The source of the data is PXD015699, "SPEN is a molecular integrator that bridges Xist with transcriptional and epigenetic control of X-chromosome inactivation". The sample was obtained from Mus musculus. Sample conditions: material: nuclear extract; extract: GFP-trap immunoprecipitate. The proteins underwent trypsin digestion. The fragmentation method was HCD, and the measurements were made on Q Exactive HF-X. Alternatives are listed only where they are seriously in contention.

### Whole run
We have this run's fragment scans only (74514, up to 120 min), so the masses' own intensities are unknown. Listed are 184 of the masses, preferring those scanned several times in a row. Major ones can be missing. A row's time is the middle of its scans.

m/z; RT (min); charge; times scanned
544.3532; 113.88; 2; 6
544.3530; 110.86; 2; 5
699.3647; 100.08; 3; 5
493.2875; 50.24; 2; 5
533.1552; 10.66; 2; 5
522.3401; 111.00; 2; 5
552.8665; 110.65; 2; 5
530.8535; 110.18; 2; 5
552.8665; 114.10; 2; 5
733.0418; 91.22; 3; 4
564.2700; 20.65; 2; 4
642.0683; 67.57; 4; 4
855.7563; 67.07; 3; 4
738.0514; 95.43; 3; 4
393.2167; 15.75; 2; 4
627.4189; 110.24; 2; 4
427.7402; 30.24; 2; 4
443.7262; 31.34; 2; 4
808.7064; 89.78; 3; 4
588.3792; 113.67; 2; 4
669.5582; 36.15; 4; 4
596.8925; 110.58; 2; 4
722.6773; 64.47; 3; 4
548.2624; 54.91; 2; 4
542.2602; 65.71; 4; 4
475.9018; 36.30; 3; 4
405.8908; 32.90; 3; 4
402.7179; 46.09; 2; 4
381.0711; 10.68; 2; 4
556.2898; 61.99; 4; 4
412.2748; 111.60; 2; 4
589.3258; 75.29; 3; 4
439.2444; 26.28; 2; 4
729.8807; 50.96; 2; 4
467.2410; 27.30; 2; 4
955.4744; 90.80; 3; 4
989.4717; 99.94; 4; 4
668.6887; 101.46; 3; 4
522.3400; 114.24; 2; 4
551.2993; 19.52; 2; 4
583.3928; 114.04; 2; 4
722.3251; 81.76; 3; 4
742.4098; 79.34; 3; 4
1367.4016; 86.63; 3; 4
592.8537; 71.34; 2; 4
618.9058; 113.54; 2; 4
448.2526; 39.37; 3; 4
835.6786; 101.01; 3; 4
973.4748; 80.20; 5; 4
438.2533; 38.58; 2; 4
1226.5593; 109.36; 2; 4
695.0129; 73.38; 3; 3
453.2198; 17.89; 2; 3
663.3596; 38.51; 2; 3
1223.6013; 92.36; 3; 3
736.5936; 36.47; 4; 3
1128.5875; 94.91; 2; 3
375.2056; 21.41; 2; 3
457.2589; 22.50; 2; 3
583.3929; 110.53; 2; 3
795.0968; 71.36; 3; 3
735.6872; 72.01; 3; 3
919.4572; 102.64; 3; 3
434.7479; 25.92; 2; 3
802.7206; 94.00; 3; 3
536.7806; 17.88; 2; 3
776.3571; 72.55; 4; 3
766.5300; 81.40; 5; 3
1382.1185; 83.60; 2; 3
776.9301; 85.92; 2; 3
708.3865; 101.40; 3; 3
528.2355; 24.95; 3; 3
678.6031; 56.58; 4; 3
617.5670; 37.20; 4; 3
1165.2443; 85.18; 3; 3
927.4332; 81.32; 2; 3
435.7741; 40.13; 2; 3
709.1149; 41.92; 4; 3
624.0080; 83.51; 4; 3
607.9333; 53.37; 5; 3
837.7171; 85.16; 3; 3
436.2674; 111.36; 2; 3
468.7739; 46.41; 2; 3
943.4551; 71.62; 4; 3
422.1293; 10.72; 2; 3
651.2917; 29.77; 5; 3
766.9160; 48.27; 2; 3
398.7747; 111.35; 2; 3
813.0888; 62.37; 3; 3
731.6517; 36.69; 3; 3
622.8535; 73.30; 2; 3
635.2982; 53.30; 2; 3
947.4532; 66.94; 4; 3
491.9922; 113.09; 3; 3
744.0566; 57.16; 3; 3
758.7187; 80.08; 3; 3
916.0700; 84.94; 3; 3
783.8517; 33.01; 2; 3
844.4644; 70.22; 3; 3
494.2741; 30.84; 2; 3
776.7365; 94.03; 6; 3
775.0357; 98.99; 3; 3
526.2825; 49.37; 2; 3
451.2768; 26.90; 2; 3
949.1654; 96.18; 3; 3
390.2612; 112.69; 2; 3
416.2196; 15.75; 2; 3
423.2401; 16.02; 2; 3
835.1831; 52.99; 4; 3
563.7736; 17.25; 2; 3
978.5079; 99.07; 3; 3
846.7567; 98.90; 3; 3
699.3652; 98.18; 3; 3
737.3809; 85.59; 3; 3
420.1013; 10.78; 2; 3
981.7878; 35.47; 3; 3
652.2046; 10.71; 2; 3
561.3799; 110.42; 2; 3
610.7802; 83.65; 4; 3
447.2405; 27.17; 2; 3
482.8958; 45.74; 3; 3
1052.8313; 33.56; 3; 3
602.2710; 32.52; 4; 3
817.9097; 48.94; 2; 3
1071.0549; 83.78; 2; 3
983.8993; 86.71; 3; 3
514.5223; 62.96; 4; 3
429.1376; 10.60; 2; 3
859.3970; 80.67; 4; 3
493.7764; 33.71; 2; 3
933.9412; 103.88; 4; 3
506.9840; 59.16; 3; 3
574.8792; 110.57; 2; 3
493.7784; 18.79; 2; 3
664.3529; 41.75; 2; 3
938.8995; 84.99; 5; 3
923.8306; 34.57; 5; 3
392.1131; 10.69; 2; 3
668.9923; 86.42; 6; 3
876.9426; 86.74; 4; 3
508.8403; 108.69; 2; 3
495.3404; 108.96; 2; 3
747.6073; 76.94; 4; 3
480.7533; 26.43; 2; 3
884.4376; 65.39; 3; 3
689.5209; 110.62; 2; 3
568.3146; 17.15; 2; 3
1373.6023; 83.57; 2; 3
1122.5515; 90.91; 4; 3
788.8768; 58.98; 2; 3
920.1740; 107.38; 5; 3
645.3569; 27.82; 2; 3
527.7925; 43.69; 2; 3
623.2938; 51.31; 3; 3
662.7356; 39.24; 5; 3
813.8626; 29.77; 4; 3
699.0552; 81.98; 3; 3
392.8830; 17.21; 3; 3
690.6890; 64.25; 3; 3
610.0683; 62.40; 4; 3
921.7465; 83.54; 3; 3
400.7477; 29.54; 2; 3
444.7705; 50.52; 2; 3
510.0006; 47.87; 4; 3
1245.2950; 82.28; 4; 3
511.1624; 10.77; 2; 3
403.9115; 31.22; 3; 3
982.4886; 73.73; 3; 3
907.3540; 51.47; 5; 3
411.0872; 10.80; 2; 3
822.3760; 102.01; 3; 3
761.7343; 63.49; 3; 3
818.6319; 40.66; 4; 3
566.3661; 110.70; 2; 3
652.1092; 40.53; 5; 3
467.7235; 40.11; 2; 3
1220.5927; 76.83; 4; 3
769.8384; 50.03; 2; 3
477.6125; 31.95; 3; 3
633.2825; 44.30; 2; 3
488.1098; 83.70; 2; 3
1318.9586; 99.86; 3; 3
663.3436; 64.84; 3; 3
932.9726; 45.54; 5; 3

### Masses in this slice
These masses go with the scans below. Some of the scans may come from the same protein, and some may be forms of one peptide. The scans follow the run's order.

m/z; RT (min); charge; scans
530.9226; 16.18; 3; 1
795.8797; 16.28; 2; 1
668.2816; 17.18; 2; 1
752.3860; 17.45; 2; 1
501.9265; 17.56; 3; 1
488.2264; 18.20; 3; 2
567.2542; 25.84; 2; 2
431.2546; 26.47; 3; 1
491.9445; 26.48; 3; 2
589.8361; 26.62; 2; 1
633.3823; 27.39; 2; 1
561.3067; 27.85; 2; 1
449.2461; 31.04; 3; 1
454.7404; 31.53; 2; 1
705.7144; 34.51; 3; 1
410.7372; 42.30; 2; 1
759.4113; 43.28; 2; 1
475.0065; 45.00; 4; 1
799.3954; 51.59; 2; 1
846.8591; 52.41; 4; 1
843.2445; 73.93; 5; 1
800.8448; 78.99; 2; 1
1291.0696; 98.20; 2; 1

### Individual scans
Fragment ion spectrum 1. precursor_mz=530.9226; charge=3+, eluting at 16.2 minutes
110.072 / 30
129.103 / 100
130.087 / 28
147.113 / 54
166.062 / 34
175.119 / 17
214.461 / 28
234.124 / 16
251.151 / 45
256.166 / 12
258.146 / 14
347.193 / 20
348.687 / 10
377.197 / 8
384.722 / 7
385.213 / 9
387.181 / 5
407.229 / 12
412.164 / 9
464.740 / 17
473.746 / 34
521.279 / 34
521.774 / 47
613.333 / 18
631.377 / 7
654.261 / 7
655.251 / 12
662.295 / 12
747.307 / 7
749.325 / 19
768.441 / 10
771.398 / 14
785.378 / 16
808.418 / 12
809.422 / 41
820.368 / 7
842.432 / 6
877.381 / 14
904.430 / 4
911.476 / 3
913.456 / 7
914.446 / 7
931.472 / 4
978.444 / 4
Identified fragments: {"immonium H": 110.072, "y1-H2O": 129.103, "y1-NH3": 130.087, "y1": 147.113, "b8-H2O++": 348.687, "b9-H2O++": 377.197, "y3": 387.181, "b7": 613.333, "y6": 662.295, "y7": 749.325, "b9": 771.398, "y8": 820.368, "b10": 842.432, "y9": 877.381, "b11-H2O": 911.476, "y10": 978.444}
Leading candidate: KGTPASATGASTSSHCK (good)

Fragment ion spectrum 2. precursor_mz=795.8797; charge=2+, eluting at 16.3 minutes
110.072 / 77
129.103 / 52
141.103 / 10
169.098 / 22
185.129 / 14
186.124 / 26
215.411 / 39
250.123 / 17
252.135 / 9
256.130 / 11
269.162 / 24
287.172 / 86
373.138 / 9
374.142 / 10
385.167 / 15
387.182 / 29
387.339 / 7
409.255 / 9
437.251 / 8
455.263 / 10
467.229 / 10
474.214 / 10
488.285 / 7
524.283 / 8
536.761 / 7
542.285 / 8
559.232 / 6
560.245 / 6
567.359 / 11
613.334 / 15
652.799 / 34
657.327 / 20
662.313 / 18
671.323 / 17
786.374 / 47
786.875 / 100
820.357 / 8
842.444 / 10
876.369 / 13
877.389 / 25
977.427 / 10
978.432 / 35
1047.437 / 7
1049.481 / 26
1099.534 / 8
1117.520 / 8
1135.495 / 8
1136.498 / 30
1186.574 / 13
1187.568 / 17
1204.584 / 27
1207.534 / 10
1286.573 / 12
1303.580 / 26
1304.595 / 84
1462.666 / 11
The same neutral mass as scan 1, in a different charge state and at about the same time. Recurring here: scan 1's b7, b10, y3, y8, y9 and y10.
Identified fragments: {"immonium H": 110.072, "y1-H2O": 129.103, "b2-NH3": 169.098, "b2": 186.124, "y2": 250.123, "internal GTP": 256.130, "b3-H2O": 269.162, "b3": 287.172, "y3": 387.182, "b5-H2O": 437.251, "b5": 455.263, "y4": 474.214, "b6-H2O": 524.283, "y12-NH3++": 560.245, "b7": 613.334, "y14++": 652.799, "b15-H2O++": 662.313, "b15++": 671.323, "precursor-H2O++": 786.875, "y8": 820.357, "b10": 842.444, "y9": 877.389, "y10": 978.432, "y11": 1049.481, "b13-H2O": 1099.534, "y12": 1136.498, "b14-H2O": 1186.574, "b14-NH3": 1187.568, "b14": 1204.584, "y13": 1207.534, "y14-H2O": 1286.573, "y14": 1304.595, "y16": 1462.666}
Leading candidate: KGTPASATGASTSSHCK (firm)

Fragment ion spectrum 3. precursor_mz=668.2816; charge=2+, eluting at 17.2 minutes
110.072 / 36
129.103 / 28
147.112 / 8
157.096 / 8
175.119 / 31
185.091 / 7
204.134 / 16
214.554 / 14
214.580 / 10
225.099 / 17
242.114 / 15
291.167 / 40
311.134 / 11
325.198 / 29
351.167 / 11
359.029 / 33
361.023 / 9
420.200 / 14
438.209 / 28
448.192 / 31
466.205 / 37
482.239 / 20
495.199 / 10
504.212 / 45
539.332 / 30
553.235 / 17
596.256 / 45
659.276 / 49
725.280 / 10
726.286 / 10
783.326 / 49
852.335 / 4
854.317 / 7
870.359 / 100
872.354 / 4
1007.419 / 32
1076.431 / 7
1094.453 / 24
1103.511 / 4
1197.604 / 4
Identified fragments: {"immonium H": 110.072, "internal PS-CO": 157.096, "y1": 175.119, "internal PS": 185.091, "internal SH": 225.099, "b3": 242.114, "b4-H2O": 311.134, "a5": 438.209, "b5-H2O": 448.192, "b5": 466.205, "y4": 482.239, "y9++": 504.212, "b6": 553.235, "y11++": 596.256, "precursor-H2O++": 659.276, "b8": 725.280, "y7": 783.326, "y8": 870.359, "y9": 1007.419, "y10-H2O": 1076.431, "y10": 1094.453}
Leading candidate: SGPSHSGDESGYR (firm)

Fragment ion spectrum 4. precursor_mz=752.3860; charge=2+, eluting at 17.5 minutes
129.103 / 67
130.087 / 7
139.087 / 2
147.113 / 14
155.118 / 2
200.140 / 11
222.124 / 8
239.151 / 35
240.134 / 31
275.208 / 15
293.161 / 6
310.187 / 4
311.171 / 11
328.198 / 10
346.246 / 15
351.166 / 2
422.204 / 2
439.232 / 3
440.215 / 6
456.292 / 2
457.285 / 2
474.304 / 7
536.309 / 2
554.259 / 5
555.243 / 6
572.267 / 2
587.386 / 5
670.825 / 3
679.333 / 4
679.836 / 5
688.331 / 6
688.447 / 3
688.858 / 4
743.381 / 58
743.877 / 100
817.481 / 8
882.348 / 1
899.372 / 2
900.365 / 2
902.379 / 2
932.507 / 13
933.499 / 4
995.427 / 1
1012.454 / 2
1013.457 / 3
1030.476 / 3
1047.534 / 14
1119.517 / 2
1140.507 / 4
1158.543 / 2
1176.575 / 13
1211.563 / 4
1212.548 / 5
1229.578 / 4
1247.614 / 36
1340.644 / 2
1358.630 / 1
Identified fragments: {"y1-H2O": 129.103, "y1-NH3": 130.087, "y1": 147.113, "internal KA": 200.140, "b2-H2O": 239.151, "b2-NH3": 240.134, "y2": 275.208, "b3-H2O": 310.187, "b3-NH3": 311.171, "b3": 328.198, "y3": 346.246, "b4-H2O": 439.232, "b4-NH3": 440.215, "y4-H2O": 456.292, "y4": 474.304, "b5-H2O": 554.259, "b5-NH3": 555.243, "b5": 572.267, "y5": 587.386, "b12-NH3++": 670.825, "b12++": 679.333, "b12++ isotope": 679.836, "precursor-H2O++": 743.381, "precursor-NH3++": 743.877, "y7": 817.481, "b8-H2O": 899.372, "b8-NH3": 900.365, "y8": 932.507, "b9-H2O": 1012.454, "b9-H2O isotope": 1013.457, "b9": 1030.476, "y9": 1047.534, "y10": 1176.575, "b11-H2O": 1211.563, "b11-NH3": 1212.548, "y11": 1247.614, "b12-NH3": 1340.644}
Leading candidate: QKAEDDETLQAKK (firm)

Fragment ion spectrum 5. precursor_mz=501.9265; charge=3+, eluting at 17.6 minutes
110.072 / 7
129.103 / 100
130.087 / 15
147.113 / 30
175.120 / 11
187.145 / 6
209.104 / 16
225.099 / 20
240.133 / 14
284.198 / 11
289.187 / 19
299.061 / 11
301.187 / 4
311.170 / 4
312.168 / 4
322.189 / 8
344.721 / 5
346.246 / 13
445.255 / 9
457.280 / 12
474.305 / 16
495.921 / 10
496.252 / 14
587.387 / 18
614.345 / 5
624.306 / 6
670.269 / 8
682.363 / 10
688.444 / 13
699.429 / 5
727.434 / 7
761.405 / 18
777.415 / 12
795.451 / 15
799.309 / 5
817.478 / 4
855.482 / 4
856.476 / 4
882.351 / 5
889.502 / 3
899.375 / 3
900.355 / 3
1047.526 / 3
The same neutral mass as scan 4, at another charge and at about the same time. Shared peaks include scan 4's y1, y3, y4, y5, y7 and y9.
Identified fragments: {"y1-H2O": 129.103, "y1-NH3": 130.087, "y1": 147.113, "b2-NH3": 240.133, "b3-NH3": 311.170, "y6++": 344.721, "y3": 346.246, "y4-NH3": 457.280, "y4": 474.305, "precursor-H2O+++": 495.921, "precursor-NH3+++": 496.252, "y5": 587.387, "y11++": 624.306, "b6-NH3": 670.269, "y6": 688.444, "b7-NH3": 799.309, "y7": 817.478, "b8-H2O": 899.375, "b8-NH3": 900.355, "y9": 1047.526}
Leading candidate: QKAEDDETLQAKK (firm)

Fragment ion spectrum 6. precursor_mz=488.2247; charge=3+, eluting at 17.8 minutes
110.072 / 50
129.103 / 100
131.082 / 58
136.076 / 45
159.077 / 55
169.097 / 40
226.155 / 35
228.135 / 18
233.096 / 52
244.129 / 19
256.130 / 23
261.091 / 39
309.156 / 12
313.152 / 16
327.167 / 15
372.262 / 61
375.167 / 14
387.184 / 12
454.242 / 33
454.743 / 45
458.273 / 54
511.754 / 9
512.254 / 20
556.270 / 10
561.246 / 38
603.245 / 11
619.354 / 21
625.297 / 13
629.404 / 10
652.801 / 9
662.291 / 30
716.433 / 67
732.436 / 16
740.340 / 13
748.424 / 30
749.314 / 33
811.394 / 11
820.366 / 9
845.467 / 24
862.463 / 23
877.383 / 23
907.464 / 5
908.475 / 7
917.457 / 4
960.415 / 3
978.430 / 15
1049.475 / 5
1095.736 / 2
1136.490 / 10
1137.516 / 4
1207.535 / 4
Relative to scan 2, the neutral mass is about 128.09 Da lighter. The peaks in common include scan 2's y3, y8, y9, y10, y11, y12, y13 and y14++. Moved by the same mass: that scan's b3 to 159.077 (b2 here), b5 to 327.167 (b4 here).
Identified fragments: {"immonium H": 110.072, "y1-H2O": 129.103, "a2": 131.082, "b2": 159.077, "a3": 228.135, "y2-NH3": 233.096, "b3": 256.130, "b4-H2O": 309.156, "b4": 327.167, "y7++": 375.167, "y3": 387.184, "y5": 561.246, "b8-H2O": 625.297, "y14++": 652.801, "y6": 662.291, "y8": 820.366, "y9": 877.383, "y10-H2O": 960.415, "y10": 978.430, "y11": 1049.475, "y12": 1136.490, "y13": 1207.535}
Leading candidate: GTPASATGASTSSHCK (firm)

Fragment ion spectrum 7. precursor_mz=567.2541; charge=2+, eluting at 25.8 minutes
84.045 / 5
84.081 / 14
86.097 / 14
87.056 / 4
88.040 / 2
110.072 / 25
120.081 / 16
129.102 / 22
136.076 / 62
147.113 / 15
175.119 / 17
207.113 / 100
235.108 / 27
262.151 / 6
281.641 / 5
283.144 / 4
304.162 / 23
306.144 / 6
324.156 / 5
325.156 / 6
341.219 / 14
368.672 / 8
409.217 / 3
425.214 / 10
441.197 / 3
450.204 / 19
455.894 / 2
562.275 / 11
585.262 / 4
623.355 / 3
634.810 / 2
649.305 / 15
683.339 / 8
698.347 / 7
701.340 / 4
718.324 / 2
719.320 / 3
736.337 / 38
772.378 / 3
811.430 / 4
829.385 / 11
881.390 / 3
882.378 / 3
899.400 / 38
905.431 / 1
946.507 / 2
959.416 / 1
Identified fragments: {"immonium H": 110.072, "immonium F": 120.081, "immonium Y": 136.076, "y1": 175.119, "a2": 207.113, "b2": 235.108, "y2": 262.151, "y4++": 281.641, "y5++": 325.156, "y6++": 368.672, "y3": 425.214, "y7-H2O++": 441.197, "y7++": 450.204, "y4": 562.275, "y5": 649.305, "y6-H2O": 718.324, "y6": 736.337, "y7-H2O": 881.390, "y7-NH3": 882.378, "y7": 899.400}
Leading candidate: SFYSSHYSR (firm)

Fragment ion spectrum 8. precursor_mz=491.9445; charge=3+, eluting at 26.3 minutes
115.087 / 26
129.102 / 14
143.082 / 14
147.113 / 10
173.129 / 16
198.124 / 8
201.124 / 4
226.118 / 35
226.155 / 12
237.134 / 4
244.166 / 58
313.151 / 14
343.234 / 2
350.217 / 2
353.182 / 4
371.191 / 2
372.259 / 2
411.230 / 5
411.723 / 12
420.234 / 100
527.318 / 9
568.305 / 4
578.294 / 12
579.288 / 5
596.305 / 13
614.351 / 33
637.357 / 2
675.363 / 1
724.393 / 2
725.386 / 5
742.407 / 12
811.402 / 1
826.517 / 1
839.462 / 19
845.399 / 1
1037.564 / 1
Identified fragments: {"y1-H2O": 129.102, "y1": 147.113, "a2": 173.129, "b2": 201.124, "y3": 372.259, "y11++": 637.357, "y7": 811.402, "y8-H3PO4": 826.517, "y9": 1037.564}
Leading candidate: TVVHLLSGKS(+79.97)PKK (fair); TVVHLLS(+79.97)GKSPKK (speculative)
The site of the modification is ambiguous.

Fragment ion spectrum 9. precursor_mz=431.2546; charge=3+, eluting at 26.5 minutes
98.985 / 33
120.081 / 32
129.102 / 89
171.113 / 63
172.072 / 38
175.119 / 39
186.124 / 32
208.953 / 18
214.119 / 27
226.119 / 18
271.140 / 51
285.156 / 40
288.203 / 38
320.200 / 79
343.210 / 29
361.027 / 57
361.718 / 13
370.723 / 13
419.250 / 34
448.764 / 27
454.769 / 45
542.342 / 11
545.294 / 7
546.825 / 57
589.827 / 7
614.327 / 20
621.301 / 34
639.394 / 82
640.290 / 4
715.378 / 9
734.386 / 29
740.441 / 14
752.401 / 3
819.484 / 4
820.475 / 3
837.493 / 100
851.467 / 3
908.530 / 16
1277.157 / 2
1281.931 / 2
Identified fragments: {"b2": 171.113, "internal GN": 172.072, "y1": 175.119, "internal NV-CO": 186.124, "internal NV": 214.119, "internal GNV": 271.140, "b3": 285.156, "y6++": 320.200, "y3": 343.210, "y7-H2O++": 361.718, "y7++": 370.723, "y8++": 419.250, "y9++": 454.769, "y5": 542.342, "y6": 639.394, "y7": 740.441, "y8-H2O": 819.484, "y8-NH3": 820.475, "y8": 837.493, "y9": 908.530}
Leading candidate: LGNVAPTPAKPAR (firm)

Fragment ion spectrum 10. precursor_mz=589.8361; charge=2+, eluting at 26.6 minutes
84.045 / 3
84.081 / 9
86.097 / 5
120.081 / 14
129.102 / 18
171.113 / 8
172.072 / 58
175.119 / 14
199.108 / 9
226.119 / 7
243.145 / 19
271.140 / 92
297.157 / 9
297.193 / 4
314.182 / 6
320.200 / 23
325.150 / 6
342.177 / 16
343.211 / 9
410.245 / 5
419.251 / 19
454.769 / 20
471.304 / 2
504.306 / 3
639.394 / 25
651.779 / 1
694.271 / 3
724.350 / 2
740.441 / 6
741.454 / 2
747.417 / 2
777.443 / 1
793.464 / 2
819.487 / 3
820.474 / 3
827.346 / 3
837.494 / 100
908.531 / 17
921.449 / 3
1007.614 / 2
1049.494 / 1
Compared with scan 9, the neutral mass is about 113.08 Da lighter. The peaks in common include that scan's y3, y6, y6++, y7, y8, y8++, y9 and y9++. Moved by the same mass: scan 9's b3 to 172.072 (b2 here).
Identified fragments: {"immonium K-NH3": 84.081, "internal VA": 171.113, "b2": 172.072, "y1": 175.119, "internal PT": 199.108, "a3": 243.145, "b3": 271.140, "internal PAK": 297.193, "a4": 314.182, "y6++": 320.200, "b4-NH3": 325.150, "b4": 342.177, "y3": 343.211, "y8-H2O++": 410.245, "y8++": 419.251, "y9++": 454.769, "y4": 471.304, "y10++": 504.306, "y6": 639.394, "y7": 740.441, "y8-H2O": 819.487, "y8-NH3": 820.474, "y8": 837.494, "y9": 908.531}
Leading candidate: GNVAPTPAKPAR (firm)

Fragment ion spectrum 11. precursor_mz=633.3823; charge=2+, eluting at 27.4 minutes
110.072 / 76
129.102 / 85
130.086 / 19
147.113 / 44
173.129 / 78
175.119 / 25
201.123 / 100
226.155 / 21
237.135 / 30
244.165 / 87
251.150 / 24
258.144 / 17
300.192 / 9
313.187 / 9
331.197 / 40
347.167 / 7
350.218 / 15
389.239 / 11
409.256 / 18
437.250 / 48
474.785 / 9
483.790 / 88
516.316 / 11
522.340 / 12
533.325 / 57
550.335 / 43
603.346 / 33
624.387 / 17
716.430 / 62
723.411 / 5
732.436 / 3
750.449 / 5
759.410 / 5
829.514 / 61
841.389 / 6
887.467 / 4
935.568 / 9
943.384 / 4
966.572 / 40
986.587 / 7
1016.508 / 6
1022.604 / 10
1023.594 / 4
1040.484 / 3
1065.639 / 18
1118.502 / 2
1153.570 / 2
Identified fragments: {"immonium H": 110.072, "y1-H2O": 129.102, "y1-NH3": 130.086, "y1": 147.113, "a2": 173.129, "b2": 201.123, "y2-H2O": 226.155, "internal VH": 237.135, "y2": 244.165, "internal HL": 251.150, "internal LSG": 258.144, "b3": 300.192, "y3-H2O": 313.187, "y3": 331.197, "internal VHL": 350.218, "a4": 409.256, "b4": 437.250, "y9-H2O++": 474.785, "y9++": 483.790, "y5": 516.316, "a5": 522.340, "y10++": 533.325, "b5": 550.335, "y6": 603.346, "y7": 716.430, "b7-H2O": 732.436, "b7": 750.449, "y8": 829.514, "b9": 935.568, "y9": 966.572, "b10": 1022.604, "y10": 1065.639}
Leading candidate: TVVHLLSGKSPK (firm)

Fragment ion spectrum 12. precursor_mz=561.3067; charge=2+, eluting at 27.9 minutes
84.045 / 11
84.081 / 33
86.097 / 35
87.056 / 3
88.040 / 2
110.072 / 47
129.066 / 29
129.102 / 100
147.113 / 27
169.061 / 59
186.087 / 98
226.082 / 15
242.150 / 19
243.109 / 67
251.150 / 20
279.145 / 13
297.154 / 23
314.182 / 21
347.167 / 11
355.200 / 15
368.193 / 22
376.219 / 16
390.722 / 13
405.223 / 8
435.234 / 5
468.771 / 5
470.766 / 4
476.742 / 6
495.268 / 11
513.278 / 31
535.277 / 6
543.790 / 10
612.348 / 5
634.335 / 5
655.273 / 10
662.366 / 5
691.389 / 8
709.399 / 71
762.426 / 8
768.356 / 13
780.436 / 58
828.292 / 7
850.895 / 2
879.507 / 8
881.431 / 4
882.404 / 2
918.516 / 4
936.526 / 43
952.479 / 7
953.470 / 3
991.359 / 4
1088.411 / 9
Identified fragments: {"immonium Q-NH3": 84.045, "immonium K-NH3": 84.081, "immonium H": 110.072, "y1-H2O": 129.102, "y1": 147.113, "b2-NH3": 169.061, "b2": 186.087, "b3-NH3": 226.082, "b3": 243.109, "y6++": 355.200, "y3": 376.219, "y7++": 390.722, "internal APVH": 405.223, "internal PVHT": 435.234, "y9++": 468.771, "y4-H2O": 495.268, "y4": 513.278, "y5": 612.348, "y6-H2O": 691.389, "y6": 709.399, "y7-H2O": 762.426, "y7": 780.436, "y8": 879.507, "y9-H2O": 918.516, "y9": 936.526}
Leading candidate: GQGVAPVHTQK (firm)

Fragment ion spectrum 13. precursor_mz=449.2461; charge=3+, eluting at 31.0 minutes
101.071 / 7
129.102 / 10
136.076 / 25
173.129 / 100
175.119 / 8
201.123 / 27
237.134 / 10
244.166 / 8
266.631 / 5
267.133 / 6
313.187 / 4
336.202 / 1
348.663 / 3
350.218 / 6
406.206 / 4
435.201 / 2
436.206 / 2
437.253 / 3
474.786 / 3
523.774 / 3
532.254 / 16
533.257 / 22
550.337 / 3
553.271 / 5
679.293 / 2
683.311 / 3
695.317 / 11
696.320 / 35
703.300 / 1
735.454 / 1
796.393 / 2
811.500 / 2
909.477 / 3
Compared with scan 11, this peptide measures about 79.97 Da heavier. Recurring here: scan 11's b2, b4, b5 and y2. Shifted by that mass, divided by the ion's charge: that scan's y6 to 683.311, y7 to 796.393, y8 to 909.477, y9++ to 523.774.
Identified fragments: {"y1-H2O": 129.102, "a2": 173.129, "b2": 201.123, "internal VH": 237.134, "y2": 244.166, "y3-H3PO4": 313.187, "internal VVH": 336.202, "internal VHL": 350.218, "b4": 437.253, "y9-H3PO4++": 474.786, "y9++": 523.774, "b5": 550.337, "y6": 683.311, "y7": 796.393, "y8-H3PO4": 811.500, "y8": 909.477}
Leading candidate: TVVHLLSGKS(+79.97)PK (good); TVVHLLS(+79.97)GKSPK (speculative)
The site of the modification is ambiguous.

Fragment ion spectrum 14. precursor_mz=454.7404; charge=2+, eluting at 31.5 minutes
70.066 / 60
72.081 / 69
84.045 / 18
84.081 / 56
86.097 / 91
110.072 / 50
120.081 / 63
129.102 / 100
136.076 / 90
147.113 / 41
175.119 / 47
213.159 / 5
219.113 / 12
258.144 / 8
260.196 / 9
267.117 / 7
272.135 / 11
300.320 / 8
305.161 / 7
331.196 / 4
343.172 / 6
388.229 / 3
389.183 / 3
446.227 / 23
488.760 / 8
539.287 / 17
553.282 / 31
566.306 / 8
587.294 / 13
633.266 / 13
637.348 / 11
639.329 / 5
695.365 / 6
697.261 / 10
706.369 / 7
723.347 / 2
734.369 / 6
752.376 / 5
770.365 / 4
Identified fragments: {"immonium P": 70.066, "immonium F": 120.081, "y1": 175.119, "b2": 272.135, "y2-NH3": 305.161, "b3": 343.172, "precursor-NH3++": 446.227, "y4": 566.306, "b5": 587.294, "y5": 637.348, "a6": 706.369, "b6": 734.369, "y6": 752.376}
Leading candidate: RDAPFFR (firm)

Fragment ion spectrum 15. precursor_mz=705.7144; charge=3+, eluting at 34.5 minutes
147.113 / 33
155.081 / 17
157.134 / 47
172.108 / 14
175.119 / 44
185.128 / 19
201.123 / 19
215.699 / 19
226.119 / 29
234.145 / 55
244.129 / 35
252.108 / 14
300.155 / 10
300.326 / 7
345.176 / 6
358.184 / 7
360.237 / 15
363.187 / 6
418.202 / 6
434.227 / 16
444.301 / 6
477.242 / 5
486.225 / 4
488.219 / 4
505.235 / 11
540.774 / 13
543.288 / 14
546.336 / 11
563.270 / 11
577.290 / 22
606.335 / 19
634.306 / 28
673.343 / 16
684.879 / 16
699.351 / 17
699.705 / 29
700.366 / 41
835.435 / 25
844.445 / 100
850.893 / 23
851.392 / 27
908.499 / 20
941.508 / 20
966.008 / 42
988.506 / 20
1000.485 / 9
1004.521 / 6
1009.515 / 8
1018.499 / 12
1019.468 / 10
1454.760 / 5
Identified fragments: {"y1": 147.113, "a2": 157.134, "b2": 185.128, "y2": 234.145, "internal DK": 244.129, "b3": 300.155, "y3-H2O": 345.176, "y3": 363.187, "y4": 434.227, "y5": 563.270, "y6": 634.306, "b12++": 684.879, "precursor-H2O+++": 699.705, "y15-H2O++": 835.435, "y15++": 844.445, "y16++": 908.499, "b17++": 941.508, "y17++": 966.008, "y9": 1004.521}
Leading candidate: ALDKPSRLTEKELAEAESK (firm)

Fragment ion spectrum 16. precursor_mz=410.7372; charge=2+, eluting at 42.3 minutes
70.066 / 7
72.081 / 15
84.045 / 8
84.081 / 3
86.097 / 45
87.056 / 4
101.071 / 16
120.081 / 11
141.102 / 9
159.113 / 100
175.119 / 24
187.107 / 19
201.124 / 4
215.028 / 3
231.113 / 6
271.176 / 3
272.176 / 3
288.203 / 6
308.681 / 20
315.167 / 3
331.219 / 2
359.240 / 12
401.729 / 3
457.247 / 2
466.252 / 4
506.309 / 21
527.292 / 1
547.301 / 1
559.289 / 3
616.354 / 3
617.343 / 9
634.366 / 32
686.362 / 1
Identified fragments: {"immonium V": 72.081, "immonium Q-NH3": 84.045, "immonium L/I": 86.097, "immonium Q": 101.071, "immonium F": 120.081, "a2": 159.113, "y1": 175.119, "b2": 187.107, "y2-NH3": 271.176, "y2": 288.203, "b3": 315.167, "y3": 359.240, "precursor-H2O++": 401.729, "y4": 506.309, "y5-NH3": 617.343, "y5": 634.366}
Leading candidate: SVQFALR (firm)

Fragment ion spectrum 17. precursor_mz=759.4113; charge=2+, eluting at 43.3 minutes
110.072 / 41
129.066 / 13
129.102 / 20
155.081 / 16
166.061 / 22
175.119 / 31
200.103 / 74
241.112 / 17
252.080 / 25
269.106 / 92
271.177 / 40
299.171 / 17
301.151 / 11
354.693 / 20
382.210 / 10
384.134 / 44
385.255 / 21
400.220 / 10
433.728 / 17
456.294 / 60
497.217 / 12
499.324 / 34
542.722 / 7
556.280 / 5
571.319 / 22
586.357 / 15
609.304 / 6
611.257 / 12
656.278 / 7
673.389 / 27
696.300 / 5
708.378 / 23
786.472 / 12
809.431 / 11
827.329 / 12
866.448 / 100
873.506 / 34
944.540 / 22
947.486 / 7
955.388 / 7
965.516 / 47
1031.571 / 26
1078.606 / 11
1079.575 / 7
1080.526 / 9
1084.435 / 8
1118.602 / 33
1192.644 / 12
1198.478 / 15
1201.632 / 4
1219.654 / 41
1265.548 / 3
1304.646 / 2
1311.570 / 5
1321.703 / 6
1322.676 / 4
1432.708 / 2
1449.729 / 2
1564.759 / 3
Identified fragments: {"b2": 129.066, "y1-H2O": 129.102, "b3": 200.103, "a4": 271.177, "b4": 299.171, "b5-H2O": 382.210, "b5": 400.220, "y5": 499.324, "y6": 586.357, "y7": 673.389, "y8": 786.472, "y9": 873.506, "y10": 944.540, "y11": 1031.571, "y12": 1118.602, "y13": 1219.654}
Leading candidate: AGAVTSSASLSSPALAK (firm)
Likely also present: MHDLNTDQENLVGTHDAPIR [z=3] - y1 175.119, b2 269.106, b3 384.134, y3 385.255, y4 456.294, b4 497.217, y5 571.319, b5 611.257, y6 708.378, y7 809.431, y8 866.448, y9 965.516, y10 1078.606, b9 1084.435, y11 1192.644, b10 1198.478, b11 1311.570

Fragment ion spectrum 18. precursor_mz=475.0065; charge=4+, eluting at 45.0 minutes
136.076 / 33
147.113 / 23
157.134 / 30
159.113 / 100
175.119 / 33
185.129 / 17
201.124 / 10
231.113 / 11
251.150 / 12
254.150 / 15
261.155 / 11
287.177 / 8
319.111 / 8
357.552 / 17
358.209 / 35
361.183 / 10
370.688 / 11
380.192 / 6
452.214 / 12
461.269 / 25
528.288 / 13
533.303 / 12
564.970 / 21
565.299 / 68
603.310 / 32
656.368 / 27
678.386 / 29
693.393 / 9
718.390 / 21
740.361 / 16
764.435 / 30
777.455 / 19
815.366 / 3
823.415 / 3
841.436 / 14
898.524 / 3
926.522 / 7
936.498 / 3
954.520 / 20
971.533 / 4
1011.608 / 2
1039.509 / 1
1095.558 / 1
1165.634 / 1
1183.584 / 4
Identified fragments: {"a2": 159.113, "y1": 175.119, "y3": 361.183, "y6++": 370.688, "internal LHE": 380.192, "y13+++": 528.288, "y5": 603.310, "y12++": 718.390, "y9": 1095.558}
Leading candidate: SVQFALRQNLHEIGER (good)

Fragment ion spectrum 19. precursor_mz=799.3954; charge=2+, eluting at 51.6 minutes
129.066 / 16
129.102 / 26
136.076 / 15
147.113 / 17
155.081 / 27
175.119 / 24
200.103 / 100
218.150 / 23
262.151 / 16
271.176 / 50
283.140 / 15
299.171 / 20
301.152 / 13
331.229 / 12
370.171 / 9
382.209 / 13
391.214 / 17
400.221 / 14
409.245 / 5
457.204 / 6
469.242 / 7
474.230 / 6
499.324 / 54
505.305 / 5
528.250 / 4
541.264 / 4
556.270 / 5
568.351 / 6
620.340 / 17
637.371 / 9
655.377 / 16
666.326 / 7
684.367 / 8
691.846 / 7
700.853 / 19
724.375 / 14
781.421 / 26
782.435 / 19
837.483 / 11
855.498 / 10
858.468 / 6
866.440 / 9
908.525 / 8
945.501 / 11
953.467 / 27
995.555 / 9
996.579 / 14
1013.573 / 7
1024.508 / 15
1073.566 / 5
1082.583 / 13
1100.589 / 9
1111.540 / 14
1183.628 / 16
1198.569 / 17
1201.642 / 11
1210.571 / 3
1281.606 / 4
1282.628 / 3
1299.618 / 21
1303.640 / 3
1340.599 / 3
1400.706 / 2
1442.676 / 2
Relative to scan 17, the neutral mass is about 79.97 Da heavier. Recurring here: scan 17's b2, b3, b4, b5 and y5. Moved by the same mass: scan 17's y6 to 666.326, y8 to 866.440, y9 to 953.467, y10 to 1024.508, y11 to 1111.540.
Identified fragments: {"b2": 129.066, "y1-H2O": 129.102, "y1": 147.113, "b3": 200.103, "y2": 218.150, "a4": 271.176, "b4": 299.171, "b5-H2O": 382.209, "b5": 400.221, "b6-H2O": 469.242, "y5": 499.324, "y11++": 556.270, "y6-H3PO4": 568.351, "y7-H3PO4": 655.377, "y6": 666.326, "y9-H3PO4": 855.498, "y8": 866.440, "y9": 953.467, "y10": 1024.508, "y12-H3PO4": 1100.589, "y11": 1111.540, "y12": 1198.569, "y13-H3PO4": 1201.642, "y13-H2O": 1281.606, "y13": 1299.618}
Leading candidate: AGAVTSSASLSS(+79.97)PALAK (firm)

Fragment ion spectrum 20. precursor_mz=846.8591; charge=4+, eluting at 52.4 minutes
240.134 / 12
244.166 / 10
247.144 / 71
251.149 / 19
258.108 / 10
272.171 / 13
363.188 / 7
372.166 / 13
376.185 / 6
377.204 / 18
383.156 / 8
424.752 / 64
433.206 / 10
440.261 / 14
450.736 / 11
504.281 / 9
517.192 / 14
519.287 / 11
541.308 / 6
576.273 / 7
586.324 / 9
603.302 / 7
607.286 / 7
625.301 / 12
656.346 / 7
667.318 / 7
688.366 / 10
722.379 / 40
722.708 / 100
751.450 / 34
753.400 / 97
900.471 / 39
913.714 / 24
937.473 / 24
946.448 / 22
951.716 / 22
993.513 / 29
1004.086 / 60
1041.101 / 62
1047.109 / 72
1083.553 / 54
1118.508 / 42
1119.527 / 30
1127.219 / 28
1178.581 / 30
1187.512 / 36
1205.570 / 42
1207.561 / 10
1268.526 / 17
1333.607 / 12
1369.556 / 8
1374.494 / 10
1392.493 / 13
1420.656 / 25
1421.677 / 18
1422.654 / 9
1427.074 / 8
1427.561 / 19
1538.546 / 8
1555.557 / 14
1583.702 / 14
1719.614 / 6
Identified fragments: {"b2": 247.144, "y3": 363.188, "b3": 376.185, "y6++": 377.204, "b4": 433.206, "y7++": 450.736, "y4": 519.287, "y5": 656.346, "y11++": 667.318, "y6": 753.400, "y7": 900.471, "y23+++": 951.716, "y10": 1205.570, "y20++": 1268.526, "y11": 1333.607, "y22++": 1369.556, "y12": 1420.656, "y23++": 1427.074, "y13": 1583.702}
Leading candidate: FVEGVDSDYHDENMYYSQSSMFPHRSEK (firm)

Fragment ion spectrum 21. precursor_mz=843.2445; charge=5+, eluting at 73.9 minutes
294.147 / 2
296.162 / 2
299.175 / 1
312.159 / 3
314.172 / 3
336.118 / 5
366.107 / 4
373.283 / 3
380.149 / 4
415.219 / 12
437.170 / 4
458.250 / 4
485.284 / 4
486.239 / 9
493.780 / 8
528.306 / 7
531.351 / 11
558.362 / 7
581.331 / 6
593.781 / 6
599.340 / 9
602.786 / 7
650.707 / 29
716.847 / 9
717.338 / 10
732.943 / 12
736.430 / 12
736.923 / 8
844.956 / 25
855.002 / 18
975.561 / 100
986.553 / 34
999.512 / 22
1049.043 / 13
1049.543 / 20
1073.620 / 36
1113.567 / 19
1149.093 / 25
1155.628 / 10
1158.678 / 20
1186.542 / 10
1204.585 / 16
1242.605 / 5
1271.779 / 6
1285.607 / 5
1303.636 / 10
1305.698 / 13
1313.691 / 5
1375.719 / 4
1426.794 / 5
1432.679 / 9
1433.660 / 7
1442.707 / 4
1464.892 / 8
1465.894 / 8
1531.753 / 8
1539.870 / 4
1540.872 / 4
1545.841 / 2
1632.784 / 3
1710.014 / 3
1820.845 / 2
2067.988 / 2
Identified fragments: {"internal LEA-H2O": 296.162, "internal LEA": 314.172, "internal YDG": 336.118, "internal TYD": 380.149, "internal TYDG": 437.170, "internal PGSPF": 486.239, "y5": 558.362, "internal PLEAVA": 581.331, "b10-H2O++": 593.781, "y17+++": 599.340, "b10++": 602.786, "y19+++": 650.707, "b12++": 716.847, "y14++": 732.943, "y16++": 855.002, "y19++": 975.561, "y21++": 1073.620, "b10-H2O": 1186.542, "b10": 1204.585, "b11-H2O": 1285.607, "b11": 1303.636, "b12": 1432.679, "y14": 1464.892, "y14 isotope": 1465.894, "b13": 1531.753, "b14": 1632.784}
Leading candidate: FVPREEGPYEVEVTYDGVPVPGSPFPLEAVAPTKPSKVK (good)
Likely also present: TLAEIAKAELDGTILK [z=2] - y3 373.283, b4 415.219, b5 528.306, y5 531.351, b11 1155.628, y11 1158.678, b13 1313.691, b15 1539.870

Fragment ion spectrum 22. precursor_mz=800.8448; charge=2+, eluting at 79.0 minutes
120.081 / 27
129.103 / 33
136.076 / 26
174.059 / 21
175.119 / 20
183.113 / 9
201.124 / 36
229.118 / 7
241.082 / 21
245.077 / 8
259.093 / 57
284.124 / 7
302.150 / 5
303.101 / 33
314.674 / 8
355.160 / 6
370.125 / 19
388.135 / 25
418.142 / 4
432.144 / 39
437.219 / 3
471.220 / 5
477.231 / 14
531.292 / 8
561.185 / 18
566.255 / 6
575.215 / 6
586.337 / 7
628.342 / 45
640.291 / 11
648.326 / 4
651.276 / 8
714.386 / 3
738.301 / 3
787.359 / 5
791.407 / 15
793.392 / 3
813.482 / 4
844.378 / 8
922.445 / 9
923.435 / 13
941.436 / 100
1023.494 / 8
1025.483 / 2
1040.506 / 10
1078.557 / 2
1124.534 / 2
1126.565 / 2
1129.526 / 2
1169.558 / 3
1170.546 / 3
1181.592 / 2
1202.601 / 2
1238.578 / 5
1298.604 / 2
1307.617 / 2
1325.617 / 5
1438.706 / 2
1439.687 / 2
Identified fragments: {"immonium F": 120.081, "y1-H2O": 129.103, "immonium Y": 136.076, "b1": 174.059, "internal EV-CO": 201.124, "internal EV": 229.118, "internal EE-H2O": 241.082, "internal EE": 259.093, "internal PGF": 302.150, "b2": 303.101, "internal EEE-H2O": 370.125, "internal EEE": 388.135, "b3": 432.144, "y9++": 471.220, "y5": 477.231, "b4": 561.185, "y6": 640.291, "internal PGFYGE": 651.276, "y7": 787.359, "y8": 844.378, "y9-H2O": 923.435, "y9": 941.436, "y10": 1040.506, "y11": 1169.558, "y12": 1298.604}
Leading candidate: (+42.01)-MEEEVPGFYGESGK (firm)

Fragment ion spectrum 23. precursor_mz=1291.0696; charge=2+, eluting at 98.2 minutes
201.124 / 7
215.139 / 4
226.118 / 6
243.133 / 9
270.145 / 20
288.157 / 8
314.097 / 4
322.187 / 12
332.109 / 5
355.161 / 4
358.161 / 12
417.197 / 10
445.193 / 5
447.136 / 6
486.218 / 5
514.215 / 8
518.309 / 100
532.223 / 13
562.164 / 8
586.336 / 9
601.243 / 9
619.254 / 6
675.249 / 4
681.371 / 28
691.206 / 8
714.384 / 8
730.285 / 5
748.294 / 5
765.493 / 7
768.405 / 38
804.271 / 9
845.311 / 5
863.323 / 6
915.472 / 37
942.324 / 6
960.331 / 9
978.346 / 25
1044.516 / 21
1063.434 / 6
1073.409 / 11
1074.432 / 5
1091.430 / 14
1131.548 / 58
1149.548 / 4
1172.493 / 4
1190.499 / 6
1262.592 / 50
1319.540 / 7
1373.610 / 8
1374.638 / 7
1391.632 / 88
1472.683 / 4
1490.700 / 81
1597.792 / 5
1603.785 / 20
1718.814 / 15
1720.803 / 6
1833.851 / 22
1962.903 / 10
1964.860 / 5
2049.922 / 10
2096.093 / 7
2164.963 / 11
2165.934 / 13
Identified fragments: {"internal SL": 201.124, "internal LE-CO": 215.139, "internal LE": 243.133, "b3-H2O": 270.145, "b3": 288.157, "internal EDS-H2O": 314.097, "y2": 322.187, "internal EDS": 332.109, "internal LED": 358.161, "b4": 417.197, "internal SLED": 445.193, "internal DSED": 447.136, "b5-H2O": 514.215, "y4": 518.309, "b5": 532.223, "b6-H2O": 601.243, "b6": 619.254, "y5": 681.371, "b7-H2O": 730.285, "b7": 748.294, "y6": 768.405, "b8-H2O": 845.311, "b8": 863.323, "y7": 915.472, "b9-H2O": 960.331, "b9": 978.346, "y8": 1044.516, "b10-H2O": 1073.409, "b10": 1091.430, "y9": 1131.548, "b11-H2O": 1172.493, "b11": 1190.499, "y10": 1262.592, "b12": 1319.540, "y11-H2O": 1373.610, "y11": 1391.632, "y12-H2O": 1472.683, "y12": 1490.700, "y13": 1603.785, "y14": 1718.814, "y15": 1833.851, "y16": 1962.903, "y17": 2049.922, "y18": 2164.963}
Leading candidate: SSLEDSEDDIVEMSEFSYPVFR (firm)

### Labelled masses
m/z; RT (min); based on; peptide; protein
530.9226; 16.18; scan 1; KGTPASATGASTSSHCK; Tcof1
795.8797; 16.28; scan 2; KGTPASATGASTSSHCK; Tcof1
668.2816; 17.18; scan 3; SGPSHSGDESGYR; Pphln1
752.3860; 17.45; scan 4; QKAEDDETLQAKK; Tcof1
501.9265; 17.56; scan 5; QKAEDDETLQAKK; Tcof1
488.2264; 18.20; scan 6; GTPASATGASTSSHCK; Tcof1
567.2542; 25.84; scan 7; SFYSSHYSR; Pphln1
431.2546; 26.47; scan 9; LGNVAPTPAKPAR; Tcof1
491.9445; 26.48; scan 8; TVVHLLSGKS(+79.97)PKK (site uncertain); Tcof1
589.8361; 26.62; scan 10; GNVAPTPAKPAR; Tcof1
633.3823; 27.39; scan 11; TVVHLLSGKSPK; Tcof1
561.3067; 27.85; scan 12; GQGVAPVHTQK; Tcof1
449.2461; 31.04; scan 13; TVVHLLSGKS(+79.97)PK (site uncertain); Tcof1
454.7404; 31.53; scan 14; RDAPFFR; Pphln1
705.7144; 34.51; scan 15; ALDKPSRLTEKELAEAESK; Pphln1
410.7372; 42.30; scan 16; SVQFALR; Pphln1
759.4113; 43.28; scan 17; AGAVTSSASLSSPALAK; Tcof1
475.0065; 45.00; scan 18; SVQFALRQNLHEIGER; Pphln1
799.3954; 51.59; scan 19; AGAVTSSASLSS(+79.97)PALAK; Tcof1
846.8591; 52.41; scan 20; FVEGVDSDYHDENMYYSQSSMFPHRSEK; Cnot2
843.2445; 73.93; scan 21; FVPREEGPYEVEVTYDGVPVPGSPFPLEAVAPTKPSKVK; Flna
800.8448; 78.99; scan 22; (+42.01)-MEEEVPGFYGESGK; Rcbtb2
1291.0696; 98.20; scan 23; SSLEDSEDDIVEMSEFSYPVFR; Rcbtb2

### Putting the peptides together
- Scans 1, 2, 4, 5, 6, 8, 9, 10, 11, 12, 13, 17 and 19: 9 peptides of Treacle protein (Tcof1, O08784). These scans cover residues 63-75, 145-157, 242-254, 565-598 and 639-649 of its 1320 residues.
- Scans 3, 7, 14, 15, 16 and 18: 6 peptides of Periphilin-1 (Pphln1, Q8K2H1). These scans cover residues 87-99, 124-132, 139-145, 231-249 and 343-358 of its 381 residues.
- Scans 22 and 23: 2 peptides of RCC1 and BTB domain-containing protein 2 (Rcbtb2, Q99LJ7). These scans cover residues 1-14 and 421-442 of its 551 residues.